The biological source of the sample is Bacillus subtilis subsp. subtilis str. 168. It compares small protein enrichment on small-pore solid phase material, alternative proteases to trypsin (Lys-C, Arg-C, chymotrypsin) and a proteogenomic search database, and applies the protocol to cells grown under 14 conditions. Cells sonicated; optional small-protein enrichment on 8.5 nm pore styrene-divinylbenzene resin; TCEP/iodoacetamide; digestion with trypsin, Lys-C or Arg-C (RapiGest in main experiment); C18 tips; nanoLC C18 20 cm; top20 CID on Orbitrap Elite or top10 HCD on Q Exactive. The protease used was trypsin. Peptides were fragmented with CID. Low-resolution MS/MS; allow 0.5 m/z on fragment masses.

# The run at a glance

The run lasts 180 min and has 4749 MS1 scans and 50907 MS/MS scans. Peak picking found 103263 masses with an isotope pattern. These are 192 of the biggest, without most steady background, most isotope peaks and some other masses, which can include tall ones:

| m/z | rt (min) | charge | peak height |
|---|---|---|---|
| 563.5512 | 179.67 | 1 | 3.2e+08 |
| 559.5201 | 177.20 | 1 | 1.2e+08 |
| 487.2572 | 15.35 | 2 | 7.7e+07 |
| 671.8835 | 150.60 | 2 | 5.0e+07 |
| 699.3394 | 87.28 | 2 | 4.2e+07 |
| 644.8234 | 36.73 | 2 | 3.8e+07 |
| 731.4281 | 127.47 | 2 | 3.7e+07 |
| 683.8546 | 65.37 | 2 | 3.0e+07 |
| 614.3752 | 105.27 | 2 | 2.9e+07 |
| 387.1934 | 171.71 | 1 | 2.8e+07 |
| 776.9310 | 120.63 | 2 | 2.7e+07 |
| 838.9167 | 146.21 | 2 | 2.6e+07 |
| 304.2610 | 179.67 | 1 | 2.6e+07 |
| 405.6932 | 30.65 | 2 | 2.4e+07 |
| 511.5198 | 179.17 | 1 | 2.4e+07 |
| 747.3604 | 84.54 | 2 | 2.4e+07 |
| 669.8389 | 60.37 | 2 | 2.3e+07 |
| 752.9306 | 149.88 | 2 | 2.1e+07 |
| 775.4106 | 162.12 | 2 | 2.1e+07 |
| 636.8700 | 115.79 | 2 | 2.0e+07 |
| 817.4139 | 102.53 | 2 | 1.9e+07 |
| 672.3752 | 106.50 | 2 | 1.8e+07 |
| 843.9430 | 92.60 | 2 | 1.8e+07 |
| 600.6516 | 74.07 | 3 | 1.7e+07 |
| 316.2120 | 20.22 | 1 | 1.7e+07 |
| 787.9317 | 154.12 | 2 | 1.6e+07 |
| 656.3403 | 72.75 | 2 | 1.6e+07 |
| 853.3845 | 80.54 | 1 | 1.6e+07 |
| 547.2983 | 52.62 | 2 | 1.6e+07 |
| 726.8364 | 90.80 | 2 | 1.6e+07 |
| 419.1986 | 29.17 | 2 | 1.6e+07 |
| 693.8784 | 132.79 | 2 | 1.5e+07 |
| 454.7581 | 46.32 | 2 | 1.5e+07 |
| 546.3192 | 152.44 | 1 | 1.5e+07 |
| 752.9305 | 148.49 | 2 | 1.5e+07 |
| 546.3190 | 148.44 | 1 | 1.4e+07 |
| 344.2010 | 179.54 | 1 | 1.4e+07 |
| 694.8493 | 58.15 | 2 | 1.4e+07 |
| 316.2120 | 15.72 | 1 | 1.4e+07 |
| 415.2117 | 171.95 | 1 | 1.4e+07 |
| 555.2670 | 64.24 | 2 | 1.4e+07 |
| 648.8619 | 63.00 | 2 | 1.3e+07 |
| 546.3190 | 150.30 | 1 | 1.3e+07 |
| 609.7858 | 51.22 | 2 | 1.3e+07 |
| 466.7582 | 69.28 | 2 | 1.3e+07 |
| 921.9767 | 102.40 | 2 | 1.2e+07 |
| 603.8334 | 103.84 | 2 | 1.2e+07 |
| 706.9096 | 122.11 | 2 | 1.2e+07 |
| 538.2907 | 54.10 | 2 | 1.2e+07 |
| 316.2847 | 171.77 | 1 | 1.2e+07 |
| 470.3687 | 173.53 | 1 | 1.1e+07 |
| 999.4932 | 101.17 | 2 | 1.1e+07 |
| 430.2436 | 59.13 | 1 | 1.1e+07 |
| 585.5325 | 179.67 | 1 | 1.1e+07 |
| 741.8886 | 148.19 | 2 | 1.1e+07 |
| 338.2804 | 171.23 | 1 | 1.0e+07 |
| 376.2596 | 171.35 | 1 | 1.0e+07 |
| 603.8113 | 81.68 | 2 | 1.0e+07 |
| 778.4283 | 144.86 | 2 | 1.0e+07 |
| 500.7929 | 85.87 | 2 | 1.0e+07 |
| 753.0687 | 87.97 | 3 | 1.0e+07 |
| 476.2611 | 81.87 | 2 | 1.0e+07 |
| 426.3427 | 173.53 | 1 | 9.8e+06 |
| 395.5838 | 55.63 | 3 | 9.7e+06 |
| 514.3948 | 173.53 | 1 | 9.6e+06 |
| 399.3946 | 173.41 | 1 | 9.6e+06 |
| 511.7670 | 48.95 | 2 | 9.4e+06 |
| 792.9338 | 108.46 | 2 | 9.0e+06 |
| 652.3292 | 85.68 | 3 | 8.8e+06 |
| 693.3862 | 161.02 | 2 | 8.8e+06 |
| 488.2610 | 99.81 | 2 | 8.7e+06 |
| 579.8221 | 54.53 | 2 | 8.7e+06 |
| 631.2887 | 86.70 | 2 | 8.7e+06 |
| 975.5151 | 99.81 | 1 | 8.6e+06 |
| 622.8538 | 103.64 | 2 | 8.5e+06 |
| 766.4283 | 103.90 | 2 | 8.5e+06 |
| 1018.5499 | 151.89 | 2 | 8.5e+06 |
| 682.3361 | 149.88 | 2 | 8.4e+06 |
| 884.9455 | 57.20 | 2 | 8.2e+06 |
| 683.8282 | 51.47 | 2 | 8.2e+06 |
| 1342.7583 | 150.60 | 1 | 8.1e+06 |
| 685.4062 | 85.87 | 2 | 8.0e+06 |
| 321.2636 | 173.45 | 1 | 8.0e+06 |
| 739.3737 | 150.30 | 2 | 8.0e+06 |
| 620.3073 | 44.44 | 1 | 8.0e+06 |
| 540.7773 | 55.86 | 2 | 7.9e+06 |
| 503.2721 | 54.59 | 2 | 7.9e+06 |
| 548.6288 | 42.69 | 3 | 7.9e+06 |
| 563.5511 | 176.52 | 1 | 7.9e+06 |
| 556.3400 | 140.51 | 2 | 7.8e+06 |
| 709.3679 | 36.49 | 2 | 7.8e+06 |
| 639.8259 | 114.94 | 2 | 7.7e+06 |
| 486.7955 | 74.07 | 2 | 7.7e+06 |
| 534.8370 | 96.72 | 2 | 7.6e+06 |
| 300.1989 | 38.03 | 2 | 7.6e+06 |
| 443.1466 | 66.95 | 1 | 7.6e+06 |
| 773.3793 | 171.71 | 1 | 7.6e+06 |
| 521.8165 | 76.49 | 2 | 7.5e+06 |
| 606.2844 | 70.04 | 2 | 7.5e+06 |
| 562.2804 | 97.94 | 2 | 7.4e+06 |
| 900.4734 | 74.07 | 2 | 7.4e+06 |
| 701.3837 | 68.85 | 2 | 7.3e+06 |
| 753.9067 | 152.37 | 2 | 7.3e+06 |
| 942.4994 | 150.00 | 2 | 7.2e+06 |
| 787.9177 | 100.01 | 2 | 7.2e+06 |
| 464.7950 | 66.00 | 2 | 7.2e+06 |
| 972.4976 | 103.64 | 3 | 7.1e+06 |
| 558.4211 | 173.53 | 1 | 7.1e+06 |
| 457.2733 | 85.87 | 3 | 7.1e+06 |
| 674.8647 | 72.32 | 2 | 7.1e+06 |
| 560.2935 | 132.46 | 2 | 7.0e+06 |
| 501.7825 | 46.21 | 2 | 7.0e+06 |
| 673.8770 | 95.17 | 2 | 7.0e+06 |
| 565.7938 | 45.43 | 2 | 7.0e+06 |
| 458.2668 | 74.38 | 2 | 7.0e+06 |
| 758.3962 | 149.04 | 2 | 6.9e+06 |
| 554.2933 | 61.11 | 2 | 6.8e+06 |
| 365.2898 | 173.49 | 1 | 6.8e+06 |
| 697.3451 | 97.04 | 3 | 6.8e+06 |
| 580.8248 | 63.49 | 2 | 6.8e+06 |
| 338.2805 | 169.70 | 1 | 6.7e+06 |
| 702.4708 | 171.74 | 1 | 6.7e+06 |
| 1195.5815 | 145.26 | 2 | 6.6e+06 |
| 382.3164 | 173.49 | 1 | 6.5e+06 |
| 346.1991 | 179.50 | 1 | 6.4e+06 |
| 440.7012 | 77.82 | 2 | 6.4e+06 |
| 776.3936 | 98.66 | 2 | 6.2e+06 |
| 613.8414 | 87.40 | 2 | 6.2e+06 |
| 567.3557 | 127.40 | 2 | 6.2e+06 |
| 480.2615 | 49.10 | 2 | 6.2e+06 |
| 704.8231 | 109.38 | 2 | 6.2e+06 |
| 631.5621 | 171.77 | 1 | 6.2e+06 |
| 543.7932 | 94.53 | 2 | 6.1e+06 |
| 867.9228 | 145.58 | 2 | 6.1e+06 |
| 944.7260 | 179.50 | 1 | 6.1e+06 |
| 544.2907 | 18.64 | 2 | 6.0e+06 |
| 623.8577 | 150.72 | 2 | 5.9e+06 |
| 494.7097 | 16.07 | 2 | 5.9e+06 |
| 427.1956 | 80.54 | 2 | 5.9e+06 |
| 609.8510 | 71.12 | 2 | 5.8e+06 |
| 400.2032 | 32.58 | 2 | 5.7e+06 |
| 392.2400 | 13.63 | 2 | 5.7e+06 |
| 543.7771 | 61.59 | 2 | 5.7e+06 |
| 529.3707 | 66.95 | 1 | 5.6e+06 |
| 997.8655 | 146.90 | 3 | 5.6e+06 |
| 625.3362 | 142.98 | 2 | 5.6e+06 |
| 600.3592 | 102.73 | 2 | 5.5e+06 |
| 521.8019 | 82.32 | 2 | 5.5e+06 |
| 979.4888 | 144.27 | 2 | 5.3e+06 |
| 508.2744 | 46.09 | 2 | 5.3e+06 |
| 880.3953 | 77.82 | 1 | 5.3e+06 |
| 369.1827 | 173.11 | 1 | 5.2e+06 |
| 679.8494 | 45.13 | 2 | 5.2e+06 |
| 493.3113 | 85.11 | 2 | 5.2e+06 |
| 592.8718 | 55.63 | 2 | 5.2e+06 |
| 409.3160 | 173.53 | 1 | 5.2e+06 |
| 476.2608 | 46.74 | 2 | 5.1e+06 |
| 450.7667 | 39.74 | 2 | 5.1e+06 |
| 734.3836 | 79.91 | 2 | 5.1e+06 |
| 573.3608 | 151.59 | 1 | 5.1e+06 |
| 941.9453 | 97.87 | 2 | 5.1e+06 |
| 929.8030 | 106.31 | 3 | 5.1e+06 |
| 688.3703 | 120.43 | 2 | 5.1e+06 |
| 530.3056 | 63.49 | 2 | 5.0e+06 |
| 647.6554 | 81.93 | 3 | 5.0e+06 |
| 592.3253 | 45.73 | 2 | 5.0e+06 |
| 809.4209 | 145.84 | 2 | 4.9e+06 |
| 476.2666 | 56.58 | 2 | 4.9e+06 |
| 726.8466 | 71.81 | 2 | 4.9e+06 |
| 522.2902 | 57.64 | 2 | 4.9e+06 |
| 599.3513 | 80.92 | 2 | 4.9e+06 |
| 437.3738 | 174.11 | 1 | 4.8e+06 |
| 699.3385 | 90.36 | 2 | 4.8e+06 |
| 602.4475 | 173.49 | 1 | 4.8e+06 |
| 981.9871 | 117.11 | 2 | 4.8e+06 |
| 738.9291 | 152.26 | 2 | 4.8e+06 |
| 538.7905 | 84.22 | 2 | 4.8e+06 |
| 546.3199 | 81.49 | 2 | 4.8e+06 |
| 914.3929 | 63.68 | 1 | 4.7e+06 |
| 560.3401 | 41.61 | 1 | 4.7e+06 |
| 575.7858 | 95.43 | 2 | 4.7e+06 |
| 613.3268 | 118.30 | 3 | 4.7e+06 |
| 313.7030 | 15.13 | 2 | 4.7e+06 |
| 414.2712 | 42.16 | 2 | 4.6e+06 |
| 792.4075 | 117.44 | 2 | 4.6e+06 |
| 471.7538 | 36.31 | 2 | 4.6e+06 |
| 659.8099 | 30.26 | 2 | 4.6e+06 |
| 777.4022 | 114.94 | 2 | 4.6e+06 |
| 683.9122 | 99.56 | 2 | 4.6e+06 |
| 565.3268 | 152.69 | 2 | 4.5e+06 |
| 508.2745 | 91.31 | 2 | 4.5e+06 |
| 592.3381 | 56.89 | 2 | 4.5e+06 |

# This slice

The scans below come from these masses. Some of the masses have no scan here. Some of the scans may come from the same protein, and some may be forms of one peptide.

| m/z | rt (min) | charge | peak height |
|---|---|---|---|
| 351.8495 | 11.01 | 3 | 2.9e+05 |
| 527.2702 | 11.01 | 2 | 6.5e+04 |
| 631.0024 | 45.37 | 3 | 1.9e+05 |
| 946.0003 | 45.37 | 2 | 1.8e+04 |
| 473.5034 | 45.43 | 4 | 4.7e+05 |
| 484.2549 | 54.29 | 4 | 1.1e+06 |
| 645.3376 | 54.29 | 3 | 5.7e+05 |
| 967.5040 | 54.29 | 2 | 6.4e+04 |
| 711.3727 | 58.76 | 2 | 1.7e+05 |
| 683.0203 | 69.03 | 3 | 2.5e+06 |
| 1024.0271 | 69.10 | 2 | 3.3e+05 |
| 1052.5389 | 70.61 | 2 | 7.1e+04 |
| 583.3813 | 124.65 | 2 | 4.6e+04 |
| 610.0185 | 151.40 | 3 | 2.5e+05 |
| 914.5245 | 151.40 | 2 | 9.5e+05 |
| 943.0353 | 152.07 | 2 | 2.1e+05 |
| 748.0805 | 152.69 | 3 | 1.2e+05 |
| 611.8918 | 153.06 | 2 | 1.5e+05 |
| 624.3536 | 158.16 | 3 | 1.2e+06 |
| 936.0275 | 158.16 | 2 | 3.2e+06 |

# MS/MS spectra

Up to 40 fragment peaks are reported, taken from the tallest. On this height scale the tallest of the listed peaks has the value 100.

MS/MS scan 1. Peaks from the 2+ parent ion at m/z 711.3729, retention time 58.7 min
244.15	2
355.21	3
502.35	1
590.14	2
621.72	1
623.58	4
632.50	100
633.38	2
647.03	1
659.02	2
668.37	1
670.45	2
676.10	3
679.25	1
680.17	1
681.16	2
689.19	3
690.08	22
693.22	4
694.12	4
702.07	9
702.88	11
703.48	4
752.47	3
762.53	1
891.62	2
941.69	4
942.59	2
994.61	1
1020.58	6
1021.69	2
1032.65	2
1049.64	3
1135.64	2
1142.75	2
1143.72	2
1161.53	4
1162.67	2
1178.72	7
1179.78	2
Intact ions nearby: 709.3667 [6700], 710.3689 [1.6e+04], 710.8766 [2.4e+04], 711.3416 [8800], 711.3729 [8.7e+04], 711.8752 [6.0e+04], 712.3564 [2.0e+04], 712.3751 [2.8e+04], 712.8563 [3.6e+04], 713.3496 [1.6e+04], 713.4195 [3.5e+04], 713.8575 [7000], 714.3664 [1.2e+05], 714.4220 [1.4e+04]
Fragment annotation: 502.35 y4, 752.47 y6, 632.50 y10²⁺, 670.45 b5, 1049.64 b8, 1178.72 b9, 355.21 y3-H2O, 623.58 y10-H2O²⁺, 1161.53 b9-NH3, 702.07 prec-H2O²⁺, 1162.67 b9-NH3 isotope, 1179.78 b9 isotope
Likeliest peptide: (carb)-DIRIEHIEEPK
Probability correct: 75%
Could also be: none of these - 25%

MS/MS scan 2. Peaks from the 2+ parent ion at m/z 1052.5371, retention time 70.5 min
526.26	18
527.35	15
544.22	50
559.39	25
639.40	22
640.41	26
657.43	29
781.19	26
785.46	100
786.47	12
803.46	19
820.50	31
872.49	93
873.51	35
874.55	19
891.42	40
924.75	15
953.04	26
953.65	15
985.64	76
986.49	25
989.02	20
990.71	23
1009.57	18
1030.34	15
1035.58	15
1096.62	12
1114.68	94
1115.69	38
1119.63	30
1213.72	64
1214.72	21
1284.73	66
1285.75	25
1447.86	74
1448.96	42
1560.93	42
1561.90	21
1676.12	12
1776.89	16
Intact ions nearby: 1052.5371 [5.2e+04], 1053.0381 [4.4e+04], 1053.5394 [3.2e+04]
Fragment annotation: 559.39 y4, 785.46 y6, 872.49 y7, 985.64 y8, 1114.68 y9, 1213.72 y10, 1284.73 y11, 1447.86 y12, 1560.93 y13, 781.19 y13²⁺, 1676.12 y14, 1776.89 y15, 924.75 y16²⁺, 953.04 y17²⁺, 544.22 b6, 657.43 b7, 820.50 b8, 891.42 b9, 990.71 b10, 1119.63 b11, 1096.62 y9-H2O, 526.26 b6-H2O, 639.40 b7-H2O, 640.41 b7-NH3, 803.46 b8-NH3, 786.47 y6 isotope, 873.51 y7 isotope, 986.49 y8 isotope, 1115.69 y9 isotope, 1285.75 y11 isotope, 1448.96 y12 isotope, 1561.90 y13 isotope
Likeliest peptide: (cam)-AAGATDIYAVELSPERQQK
Probability correct: 35%
Could also be: none of these - 65%

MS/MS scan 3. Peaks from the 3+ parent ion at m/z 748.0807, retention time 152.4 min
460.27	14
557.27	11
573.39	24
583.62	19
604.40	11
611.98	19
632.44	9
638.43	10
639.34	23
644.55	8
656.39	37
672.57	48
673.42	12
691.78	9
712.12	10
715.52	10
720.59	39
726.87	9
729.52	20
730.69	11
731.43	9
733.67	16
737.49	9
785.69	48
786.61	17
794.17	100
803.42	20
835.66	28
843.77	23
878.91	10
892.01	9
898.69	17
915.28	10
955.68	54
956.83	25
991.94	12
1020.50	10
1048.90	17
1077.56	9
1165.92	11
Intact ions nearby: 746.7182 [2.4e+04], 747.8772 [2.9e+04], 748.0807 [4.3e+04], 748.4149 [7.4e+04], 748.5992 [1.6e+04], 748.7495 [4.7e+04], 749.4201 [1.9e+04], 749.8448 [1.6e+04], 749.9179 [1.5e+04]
Fragment annotation: 460.27 y4, 573.39 y5, 672.57 y6, 785.69 y7, 898.69 y8, 955.68 y9, 1165.92 y11, 583.62 y11²⁺, 611.98 y12²⁺, 720.59 y14²⁺, 794.17 y15²⁺, 843.77 y16²⁺, 557.27 b6, 656.39 b7, 803.42 b8, 1020.50 b10, 1077.56 b11, 644.55 b13²⁺, 729.52 b15²⁺, 835.66 b17²⁺, 892.01 b18²⁺, 639.34 b7-NH3, 1048.90 b21²⁺ or y20-H2O²⁺, 673.42 y6 isotope, 786.61 y7 isotope
Likeliest peptide: AGDK(carb)AAVFGC(cam)GPIGLLVIEALK
Probability correct: 80%
Could also be: (carb)-AGDKAAVFGC(cam)GPIGLLVIEALK - 5%; none of these - 15%
The doubt is over which residue is modified.

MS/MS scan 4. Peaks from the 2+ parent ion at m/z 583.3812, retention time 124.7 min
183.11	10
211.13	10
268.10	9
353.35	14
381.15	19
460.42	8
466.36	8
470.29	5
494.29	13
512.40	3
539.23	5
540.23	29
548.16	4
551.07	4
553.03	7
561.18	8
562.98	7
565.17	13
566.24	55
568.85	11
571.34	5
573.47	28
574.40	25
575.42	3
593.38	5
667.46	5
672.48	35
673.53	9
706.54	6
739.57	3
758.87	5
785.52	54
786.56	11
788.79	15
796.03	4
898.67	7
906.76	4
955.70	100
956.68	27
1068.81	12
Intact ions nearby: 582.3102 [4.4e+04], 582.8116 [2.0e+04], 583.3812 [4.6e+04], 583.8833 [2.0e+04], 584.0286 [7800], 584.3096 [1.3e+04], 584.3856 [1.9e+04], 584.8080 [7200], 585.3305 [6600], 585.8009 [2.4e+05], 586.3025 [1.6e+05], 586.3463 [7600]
Fragment annotation: 460.42 y4, 573.47 y5, 672.48 y6, 785.52 y7, 898.67 y8, 955.70 y9, 1068.81 y10, 211.13 b2, 268.10 b3, 381.15 b4, 494.29 b5, 593.38 b6, 706.54 b7, 906.76 b9, 183.11 a2, 353.35 a4, 466.36 a5, 673.53 y6 isotope, 786.56 y7 isotope, 956.68 y9 isotope
Likeliest peptide: PIGLLVIEALK
Probability correct: 99%
Could also be: none

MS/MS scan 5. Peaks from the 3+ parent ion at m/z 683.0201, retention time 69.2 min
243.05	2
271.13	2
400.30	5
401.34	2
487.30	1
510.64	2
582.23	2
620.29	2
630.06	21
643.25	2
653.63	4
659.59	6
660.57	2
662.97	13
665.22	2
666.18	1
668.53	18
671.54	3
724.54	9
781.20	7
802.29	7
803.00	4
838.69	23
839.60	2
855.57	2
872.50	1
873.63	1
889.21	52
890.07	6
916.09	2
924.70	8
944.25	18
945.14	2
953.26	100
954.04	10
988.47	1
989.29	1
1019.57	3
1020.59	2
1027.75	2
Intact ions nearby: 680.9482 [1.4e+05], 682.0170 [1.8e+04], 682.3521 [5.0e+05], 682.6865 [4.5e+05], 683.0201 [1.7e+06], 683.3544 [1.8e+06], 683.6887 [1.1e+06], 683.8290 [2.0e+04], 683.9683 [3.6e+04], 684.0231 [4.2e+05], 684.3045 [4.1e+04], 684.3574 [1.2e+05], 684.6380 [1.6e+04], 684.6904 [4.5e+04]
Fragment annotation: 643.25 y11²⁺, 724.54 y12²⁺, 781.20 y13²⁺, 838.69 y14²⁺, 889.21 y15²⁺, 924.70 y16²⁺, 953.26 y17²⁺, 659.59 y18³⁺, 271.13 b4, 944.25 y17-H2O²⁺, 243.05 a4, 630.06 y17-H2O³⁺ or y17-NH3³⁺
Likeliest peptide: AAGATDIYAVELSPERQQK
Probability correct: 99%
Could also be: none

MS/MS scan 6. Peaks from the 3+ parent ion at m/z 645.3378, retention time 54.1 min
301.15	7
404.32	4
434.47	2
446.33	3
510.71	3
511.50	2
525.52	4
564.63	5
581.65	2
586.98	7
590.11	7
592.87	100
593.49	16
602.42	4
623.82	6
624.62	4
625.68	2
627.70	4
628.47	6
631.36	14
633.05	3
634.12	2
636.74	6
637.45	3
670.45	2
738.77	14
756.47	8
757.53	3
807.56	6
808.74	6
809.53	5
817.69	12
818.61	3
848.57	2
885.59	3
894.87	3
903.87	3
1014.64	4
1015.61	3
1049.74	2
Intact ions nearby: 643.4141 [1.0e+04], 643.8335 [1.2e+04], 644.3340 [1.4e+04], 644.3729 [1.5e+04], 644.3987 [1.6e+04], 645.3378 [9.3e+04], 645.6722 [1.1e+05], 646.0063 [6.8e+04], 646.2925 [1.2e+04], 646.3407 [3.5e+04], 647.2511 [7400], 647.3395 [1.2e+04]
Fragment annotation: 301.15 y3, 756.47 y7, 1014.64 y9, 564.63 y10²⁺, 633.05 y11²⁺, 592.87 y15³⁺, 670.45 b5, 807.56 b6, 404.32 b6²⁺, 1049.74 b8, 525.52 b8²⁺, 590.11 b9²⁺, 817.69 b13²⁺, 757.53 y7 isotope, 1015.61 y9 isotope
Likeliest peptide: (carb)-DIRIEHIEEPKTEPGK
Probability correct: 35%
Could also be: none of these - 65%

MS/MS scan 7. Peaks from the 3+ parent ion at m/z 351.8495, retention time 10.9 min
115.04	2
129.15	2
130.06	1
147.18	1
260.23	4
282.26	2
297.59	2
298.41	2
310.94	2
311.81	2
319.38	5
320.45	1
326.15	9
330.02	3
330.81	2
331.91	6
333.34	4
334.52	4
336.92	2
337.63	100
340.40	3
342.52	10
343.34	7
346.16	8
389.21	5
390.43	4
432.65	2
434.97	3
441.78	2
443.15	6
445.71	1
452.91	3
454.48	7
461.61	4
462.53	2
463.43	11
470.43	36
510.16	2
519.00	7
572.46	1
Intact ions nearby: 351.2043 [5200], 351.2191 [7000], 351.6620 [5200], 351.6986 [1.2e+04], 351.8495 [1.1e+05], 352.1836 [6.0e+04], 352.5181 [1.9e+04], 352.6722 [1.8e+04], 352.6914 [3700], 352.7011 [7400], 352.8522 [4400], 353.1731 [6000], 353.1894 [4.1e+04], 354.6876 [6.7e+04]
Fragment annotation: 389.21 y3, 434.97 y6²⁺, 470.43 y7²⁺, 333.34 b5²⁺
Likeliest peptide: (carb)-AARWHNQK
Probability correct: 85%
Could also be: none of these - 15%

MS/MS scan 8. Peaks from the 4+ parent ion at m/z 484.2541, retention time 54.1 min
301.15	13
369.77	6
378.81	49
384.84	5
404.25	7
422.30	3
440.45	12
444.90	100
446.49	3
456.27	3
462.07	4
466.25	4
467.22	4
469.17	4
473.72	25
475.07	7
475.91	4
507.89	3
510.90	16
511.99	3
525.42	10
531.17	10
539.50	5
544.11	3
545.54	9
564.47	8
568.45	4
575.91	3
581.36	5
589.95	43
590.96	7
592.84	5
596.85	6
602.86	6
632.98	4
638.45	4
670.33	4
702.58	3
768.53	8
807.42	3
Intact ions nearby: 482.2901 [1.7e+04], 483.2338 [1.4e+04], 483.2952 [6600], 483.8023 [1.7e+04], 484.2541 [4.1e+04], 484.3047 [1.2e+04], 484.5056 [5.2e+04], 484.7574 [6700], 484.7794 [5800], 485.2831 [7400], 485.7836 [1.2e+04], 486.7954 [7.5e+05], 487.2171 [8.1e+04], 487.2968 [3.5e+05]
Fragment annotation: 301.15 y3, 531.17 y5, 378.81 y7²⁺, 507.89 y9²⁺, 564.47 y10²⁺, 632.98 y11²⁺, 670.33 b5, 807.42 b6, 525.42 b8²⁺, 589.95 b9²⁺, 638.45 b10²⁺, 702.58 b11²⁺, 545.54 b13³⁺
Likeliest peptide: (carb)-DIRIEHIEEPKTEPGK
Probability correct: 70%
Could also be: none of these - 30%

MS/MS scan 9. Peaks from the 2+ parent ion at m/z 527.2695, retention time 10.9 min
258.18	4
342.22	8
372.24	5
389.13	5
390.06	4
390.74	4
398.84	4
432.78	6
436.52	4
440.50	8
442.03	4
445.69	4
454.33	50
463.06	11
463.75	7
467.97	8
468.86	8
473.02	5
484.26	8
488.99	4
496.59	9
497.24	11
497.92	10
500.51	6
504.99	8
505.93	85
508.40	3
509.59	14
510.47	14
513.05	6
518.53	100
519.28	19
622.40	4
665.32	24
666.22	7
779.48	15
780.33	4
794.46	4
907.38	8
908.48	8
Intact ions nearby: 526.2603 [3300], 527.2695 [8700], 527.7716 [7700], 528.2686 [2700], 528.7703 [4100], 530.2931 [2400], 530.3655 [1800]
Fragment annotation: 389.13 y3, 342.22 b3, 665.32 b5, 779.48 b6, 907.38 b7, 454.33 b7²⁺, 258.18 y2-NH3, 372.24 y3-NH3, 518.53 prec-H2O²⁺, 666.22 b5 isotope, 780.33 b6 isotope
Likeliest peptide: (carb)-AARWHNQK
Probability correct: 85%
Could also be: none of these - 15%

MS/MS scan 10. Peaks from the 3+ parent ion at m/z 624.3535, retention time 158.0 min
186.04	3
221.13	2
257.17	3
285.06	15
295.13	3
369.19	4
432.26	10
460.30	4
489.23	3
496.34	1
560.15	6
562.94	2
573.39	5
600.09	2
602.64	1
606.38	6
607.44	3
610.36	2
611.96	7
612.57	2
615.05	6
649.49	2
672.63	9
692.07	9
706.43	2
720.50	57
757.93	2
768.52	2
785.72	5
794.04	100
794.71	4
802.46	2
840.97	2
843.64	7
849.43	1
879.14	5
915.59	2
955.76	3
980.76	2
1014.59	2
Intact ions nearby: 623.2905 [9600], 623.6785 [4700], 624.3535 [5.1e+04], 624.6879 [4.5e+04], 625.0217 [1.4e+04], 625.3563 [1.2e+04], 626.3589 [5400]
Against scan 4, this peptide measures about 705.29 Da heavier. The peaks in common include that scan's y4, y5, y6 and y9.
Fragment annotation: 460.30 y4, 573.39 y5, 672.63 y6, 955.76 y9, 611.96 y12²⁺, 692.07 y13²⁺, 720.50 y14²⁺, 794.04 y15²⁺, 843.64 y16²⁺, 879.14 y17²⁺, 186.04 b2, 285.06 b3, 432.26 b4, 489.23 b5, 649.49 b6, 257.17 a3
Likeliest peptide: (carb)-AAVFGC(cam)GPIGLLVIEALK
Probability correct: 85%
Could also be: none of these - 15%

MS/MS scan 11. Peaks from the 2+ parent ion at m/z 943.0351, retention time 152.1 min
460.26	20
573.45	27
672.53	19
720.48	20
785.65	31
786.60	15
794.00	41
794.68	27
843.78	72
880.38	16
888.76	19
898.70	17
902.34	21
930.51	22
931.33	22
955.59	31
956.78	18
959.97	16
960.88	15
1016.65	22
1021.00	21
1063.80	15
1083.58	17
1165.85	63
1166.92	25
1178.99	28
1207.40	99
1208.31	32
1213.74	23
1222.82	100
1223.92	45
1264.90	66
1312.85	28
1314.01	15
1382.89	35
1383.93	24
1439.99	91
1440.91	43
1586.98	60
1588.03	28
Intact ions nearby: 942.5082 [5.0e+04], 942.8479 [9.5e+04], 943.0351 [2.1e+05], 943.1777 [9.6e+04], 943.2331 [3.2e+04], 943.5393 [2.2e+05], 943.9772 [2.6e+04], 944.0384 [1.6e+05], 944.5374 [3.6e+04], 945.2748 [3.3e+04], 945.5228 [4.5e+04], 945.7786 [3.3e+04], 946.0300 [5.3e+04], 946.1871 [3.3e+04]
Fragment annotation: 460.26 y4, 573.45 y5, 672.53 y6, 785.65 y7, 898.70 y8, 955.59 y9, 1165.85 y11, 1222.82 y12, 1382.89 y13, 1439.99 y14, 1586.98 y15, 794.00 y15²⁺, 843.78 y16²⁺, 930.51 b9, 1213.74 b12, 1312.85 b13, 720.48 b7 or y14²⁺, 786.60 y7 isotope, 956.78 y9 isotope, 1166.92 y11 isotope, 1223.92 y12 isotope, 1314.01 b13 isotope, 1383.93 y13 isotope, 1440.91 y14 isotope, 1588.03 y15 isotope
Likeliest peptide: (cam)-AAVFGC(cam)GPIGLLVIEALK
Probability correct: 45%
Could also be: none of these - 55%

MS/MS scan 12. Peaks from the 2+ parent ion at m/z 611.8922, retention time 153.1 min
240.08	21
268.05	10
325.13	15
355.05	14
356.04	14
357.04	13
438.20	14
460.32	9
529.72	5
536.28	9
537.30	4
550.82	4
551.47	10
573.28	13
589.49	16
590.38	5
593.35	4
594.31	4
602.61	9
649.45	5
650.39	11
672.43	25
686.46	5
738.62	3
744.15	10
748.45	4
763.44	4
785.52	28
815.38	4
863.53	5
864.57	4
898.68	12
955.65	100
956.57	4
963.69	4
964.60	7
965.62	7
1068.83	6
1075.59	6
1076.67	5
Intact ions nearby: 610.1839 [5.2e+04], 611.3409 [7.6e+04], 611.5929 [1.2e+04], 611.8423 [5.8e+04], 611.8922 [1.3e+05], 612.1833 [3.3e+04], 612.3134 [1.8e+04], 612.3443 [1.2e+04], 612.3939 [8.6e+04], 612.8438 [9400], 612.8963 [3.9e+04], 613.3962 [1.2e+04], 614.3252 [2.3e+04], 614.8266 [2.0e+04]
Relative to scan 4, the neutral mass is about 57.02 Da heavier. Shared peaks include scan 4's y4, y5, y6, y7, y8, y9 and y10. Moved by the same mass: scan 4's b2 to 268.05 (b3 here), b3 to 325.13 (b4 here), b4 to 438.20 (b5 here), b5 to 551.47 (b6 here), b6 to 650.39 (b7 here).
Fragment annotation: 460.32 y4, 573.28 y5, 672.43 y6, 785.52 y7, 898.68 y8, 955.65 y9, 1068.83 y10, 268.05 b3, 325.13 b4, 438.20 b5, 551.47 b6, 650.39 b7, 763.44 b8, 963.69 b10, 240.08 a3, 956.57 y9 isotope
Likeliest peptide: GPIGLLVIEALK
Probability correct: 99%
Could also be: none

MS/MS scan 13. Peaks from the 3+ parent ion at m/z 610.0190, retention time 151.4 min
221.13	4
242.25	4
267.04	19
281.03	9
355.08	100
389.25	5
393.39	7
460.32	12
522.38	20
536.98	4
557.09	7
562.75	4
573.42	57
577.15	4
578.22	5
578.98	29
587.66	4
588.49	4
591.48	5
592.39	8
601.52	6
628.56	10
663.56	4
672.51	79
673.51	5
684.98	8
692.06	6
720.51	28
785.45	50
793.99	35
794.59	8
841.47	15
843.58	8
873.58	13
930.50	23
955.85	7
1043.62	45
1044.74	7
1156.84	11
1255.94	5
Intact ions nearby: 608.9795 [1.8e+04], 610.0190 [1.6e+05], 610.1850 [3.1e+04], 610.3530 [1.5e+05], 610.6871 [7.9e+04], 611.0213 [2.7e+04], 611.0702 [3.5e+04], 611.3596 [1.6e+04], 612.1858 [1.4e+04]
Against scan 10, the neutral mass is about 43.00 Da lighter. Recurring here: scan 10's y4, y5, y6, y9, y13²⁺, y14²⁺, y15²⁺ and y16²⁺. Moved by the same mass: scan 10's b4 to 389.25.
Fragment annotation: 460.32 y4, 573.42 y5, 672.51 y6, 393.39 y7²⁺, 955.85 y9, 692.06 y13²⁺, 720.51 y14²⁺, 793.99 y15²⁺, 843.58 y16²⁺, 389.25 b4, 873.58 b9, 930.50 b10, 1043.62 b11, 522.38 b11²⁺, 1156.84 b12, 578.98 b12²⁺, 1255.94 b13, 628.56 b13²⁺, 684.98 b14²⁺, 841.47 b17²⁺, 673.51 y6 isotope, 1044.74 b11 isotope
Likeliest peptide: AAVFGC(cam)GPIGLLVIEALK
Probability correct: 99%
Could also be: none

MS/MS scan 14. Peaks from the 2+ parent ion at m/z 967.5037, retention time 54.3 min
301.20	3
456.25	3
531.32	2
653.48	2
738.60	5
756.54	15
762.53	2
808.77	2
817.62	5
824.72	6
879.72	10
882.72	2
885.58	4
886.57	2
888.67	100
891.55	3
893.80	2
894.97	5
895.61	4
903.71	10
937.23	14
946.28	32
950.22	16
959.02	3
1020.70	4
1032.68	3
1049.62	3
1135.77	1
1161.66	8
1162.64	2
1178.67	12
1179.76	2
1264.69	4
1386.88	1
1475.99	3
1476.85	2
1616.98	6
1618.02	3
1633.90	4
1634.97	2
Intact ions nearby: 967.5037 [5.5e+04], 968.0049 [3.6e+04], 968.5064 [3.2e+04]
Fragment annotation: 301.20 y3, 531.32 y5, 756.54 y7, 885.58 y8, 1264.69 y11, 888.67 y15²⁺, 1049.62 b8, 1178.67 b9, 1633.90 b13, 817.62 b13²⁺, 738.60 y7-H2O, 879.72 y15-H2O²⁺, 653.48 b5-NH3, 903.71 b7-NH3, 1032.68 b8-NH3, 1161.66 b9-NH3, 1616.98 b13-NH3, 886.57 y8 isotope, 1162.64 b9-NH3 isotope, 1179.76 b9 isotope, 1618.02 b13-NH3 isotope, 1634.97 b13 isotope
Likeliest peptide: (carb)-DIRIEHIEEPKTEPGK
Probability correct: 40%
Could also be: none of these - 60%

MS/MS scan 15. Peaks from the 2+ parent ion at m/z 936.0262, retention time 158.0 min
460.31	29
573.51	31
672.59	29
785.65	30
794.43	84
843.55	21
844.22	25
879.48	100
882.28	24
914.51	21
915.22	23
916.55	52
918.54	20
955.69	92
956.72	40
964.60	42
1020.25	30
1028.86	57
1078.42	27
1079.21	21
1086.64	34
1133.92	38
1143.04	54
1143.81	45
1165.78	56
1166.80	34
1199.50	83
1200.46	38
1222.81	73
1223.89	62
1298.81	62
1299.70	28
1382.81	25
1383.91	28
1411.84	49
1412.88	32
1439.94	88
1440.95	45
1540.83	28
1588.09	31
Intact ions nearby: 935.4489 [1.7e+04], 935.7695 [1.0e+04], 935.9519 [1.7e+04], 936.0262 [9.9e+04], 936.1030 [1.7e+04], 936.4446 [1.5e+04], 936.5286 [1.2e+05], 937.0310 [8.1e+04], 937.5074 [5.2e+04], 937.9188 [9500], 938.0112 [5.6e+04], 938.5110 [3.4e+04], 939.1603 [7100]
The same neutral mass as scan 10, in a different charge state and at about the same time. Recurring here: that scan's y4, y5, y6, y9 and y16²⁺.
Fragment annotation: 460.31 y4, 573.51 y5, 672.59 y6, 785.65 y7, 955.69 y9, 1165.78 y11, 1222.81 y12, 1382.81 y13, 1439.94 y14, 843.55 y16²⁺, 916.55 b9, 1086.64 b11, 1298.81 b13, 1411.84 b14, 1540.83 b15, 1383.91 a14, 956.72 y9 isotope, 1166.80 y11 isotope, 1223.89 y12 isotope, 1299.70 b13 isotope, 1412.88 b14 isotope, 1440.95 y14 isotope
Likeliest peptide: (carb)-AAVFGC(cam)GPIGLLVIEALK
Probability correct: 80%
Could also be: none of these - 20%

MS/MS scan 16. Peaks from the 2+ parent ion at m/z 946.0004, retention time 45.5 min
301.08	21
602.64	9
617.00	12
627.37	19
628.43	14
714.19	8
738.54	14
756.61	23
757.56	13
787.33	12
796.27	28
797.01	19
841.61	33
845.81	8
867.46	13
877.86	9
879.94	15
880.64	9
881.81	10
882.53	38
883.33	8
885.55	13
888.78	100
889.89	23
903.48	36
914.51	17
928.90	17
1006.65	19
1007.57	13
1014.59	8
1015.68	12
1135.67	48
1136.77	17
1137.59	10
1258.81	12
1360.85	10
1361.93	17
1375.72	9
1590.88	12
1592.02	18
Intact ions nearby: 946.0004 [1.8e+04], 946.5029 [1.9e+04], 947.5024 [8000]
Fragment annotation: 756.61 y7, 885.55 y8, 1014.59 y9, 888.78 y15²⁺, 627.37 b5, 1006.65 b8, 1135.67 b9, 617.00 b10²⁺, 1360.85 b11, 1590.88 b13, 796.27 b13²⁺, 738.54 y7-H2O, 867.46 y8-H2O, 1375.72 y12-H2O, 757.56 y7 isotope, 1007.57 b8 isotope, 1136.77 b9 isotope
Likeliest peptide: DIRIEHIEEPKTEPGK
Probability correct: 99%
Could also be: none

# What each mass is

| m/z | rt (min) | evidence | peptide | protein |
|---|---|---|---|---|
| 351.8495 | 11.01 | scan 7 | (carb)-AARWHNQK | bdhA |
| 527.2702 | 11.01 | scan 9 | (carb)-AARWHNQK | bdhA |
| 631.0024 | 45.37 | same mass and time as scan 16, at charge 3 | DIRIEHIEEPKTEPGK | bdhA |
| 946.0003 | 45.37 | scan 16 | DIRIEHIEEPKTEPGK | bdhA |
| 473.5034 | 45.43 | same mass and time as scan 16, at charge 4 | DIRIEHIEEPKTEPGK | bdhA |
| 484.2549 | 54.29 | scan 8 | (carb)-DIRIEHIEEPKTEPGK (uncertain) | bdhA, if the peptide is right |
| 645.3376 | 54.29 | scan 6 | (carb)-DIRIEHIEEPKTEPGK (only a guess) | bdhA, if the peptide is right |
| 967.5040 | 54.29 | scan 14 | (carb)-DIRIEHIEEPKTEPGK (only a guess) | bdhA, if the peptide is right |
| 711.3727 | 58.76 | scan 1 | (carb)-DIRIEHIEEPK (uncertain) | bdhA, if the peptide is right |
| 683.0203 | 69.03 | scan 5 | AAGATDIYAVELSPERQQK | bdhA |
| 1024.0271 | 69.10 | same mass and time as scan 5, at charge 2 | AAGATDIYAVELSPERQQK | bdhA |
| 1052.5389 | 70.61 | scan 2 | (cam)-AAGATDIYAVELSPERQQK (only a guess) | bdhA, if the peptide is right |
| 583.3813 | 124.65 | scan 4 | PIGLLVIEALK | bdhA |
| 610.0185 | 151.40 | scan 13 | AAVFGC(cam)GPIGLLVIEALK | bdhA |
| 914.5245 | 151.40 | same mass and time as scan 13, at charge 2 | AAVFGC(cam)GPIGLLVIEALK | bdhA |
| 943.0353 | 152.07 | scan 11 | (cam)-AAVFGC(cam)GPIGLLVIEALK (only a guess) | bdhA, if the peptide is right |
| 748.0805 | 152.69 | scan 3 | AGDK(carb)AAVFGC(cam)GPIGLLVIEALK (site uncertain) | bdhA |
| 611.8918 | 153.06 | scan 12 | GPIGLLVIEALK | bdhA |
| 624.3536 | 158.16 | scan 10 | (carb)-AAVFGC(cam)GPIGLLVIEALK | bdhA |
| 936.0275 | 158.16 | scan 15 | (carb)-AAVFGC(cam)GPIGLLVIEALK (uncertain) | bdhA, if the peptide is right |

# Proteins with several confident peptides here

- Scans 3, 4, 5, 7, 9, 10, 12, 13 and 16: 7 peptides of (R,R)-butanediol dehydrogenase (bdhA, O34788). These scans cover residues 3-26 and 168-208 of its 346 residues. Scans 1, 2, 6, 8, 11, 14 and 15 may belong here too.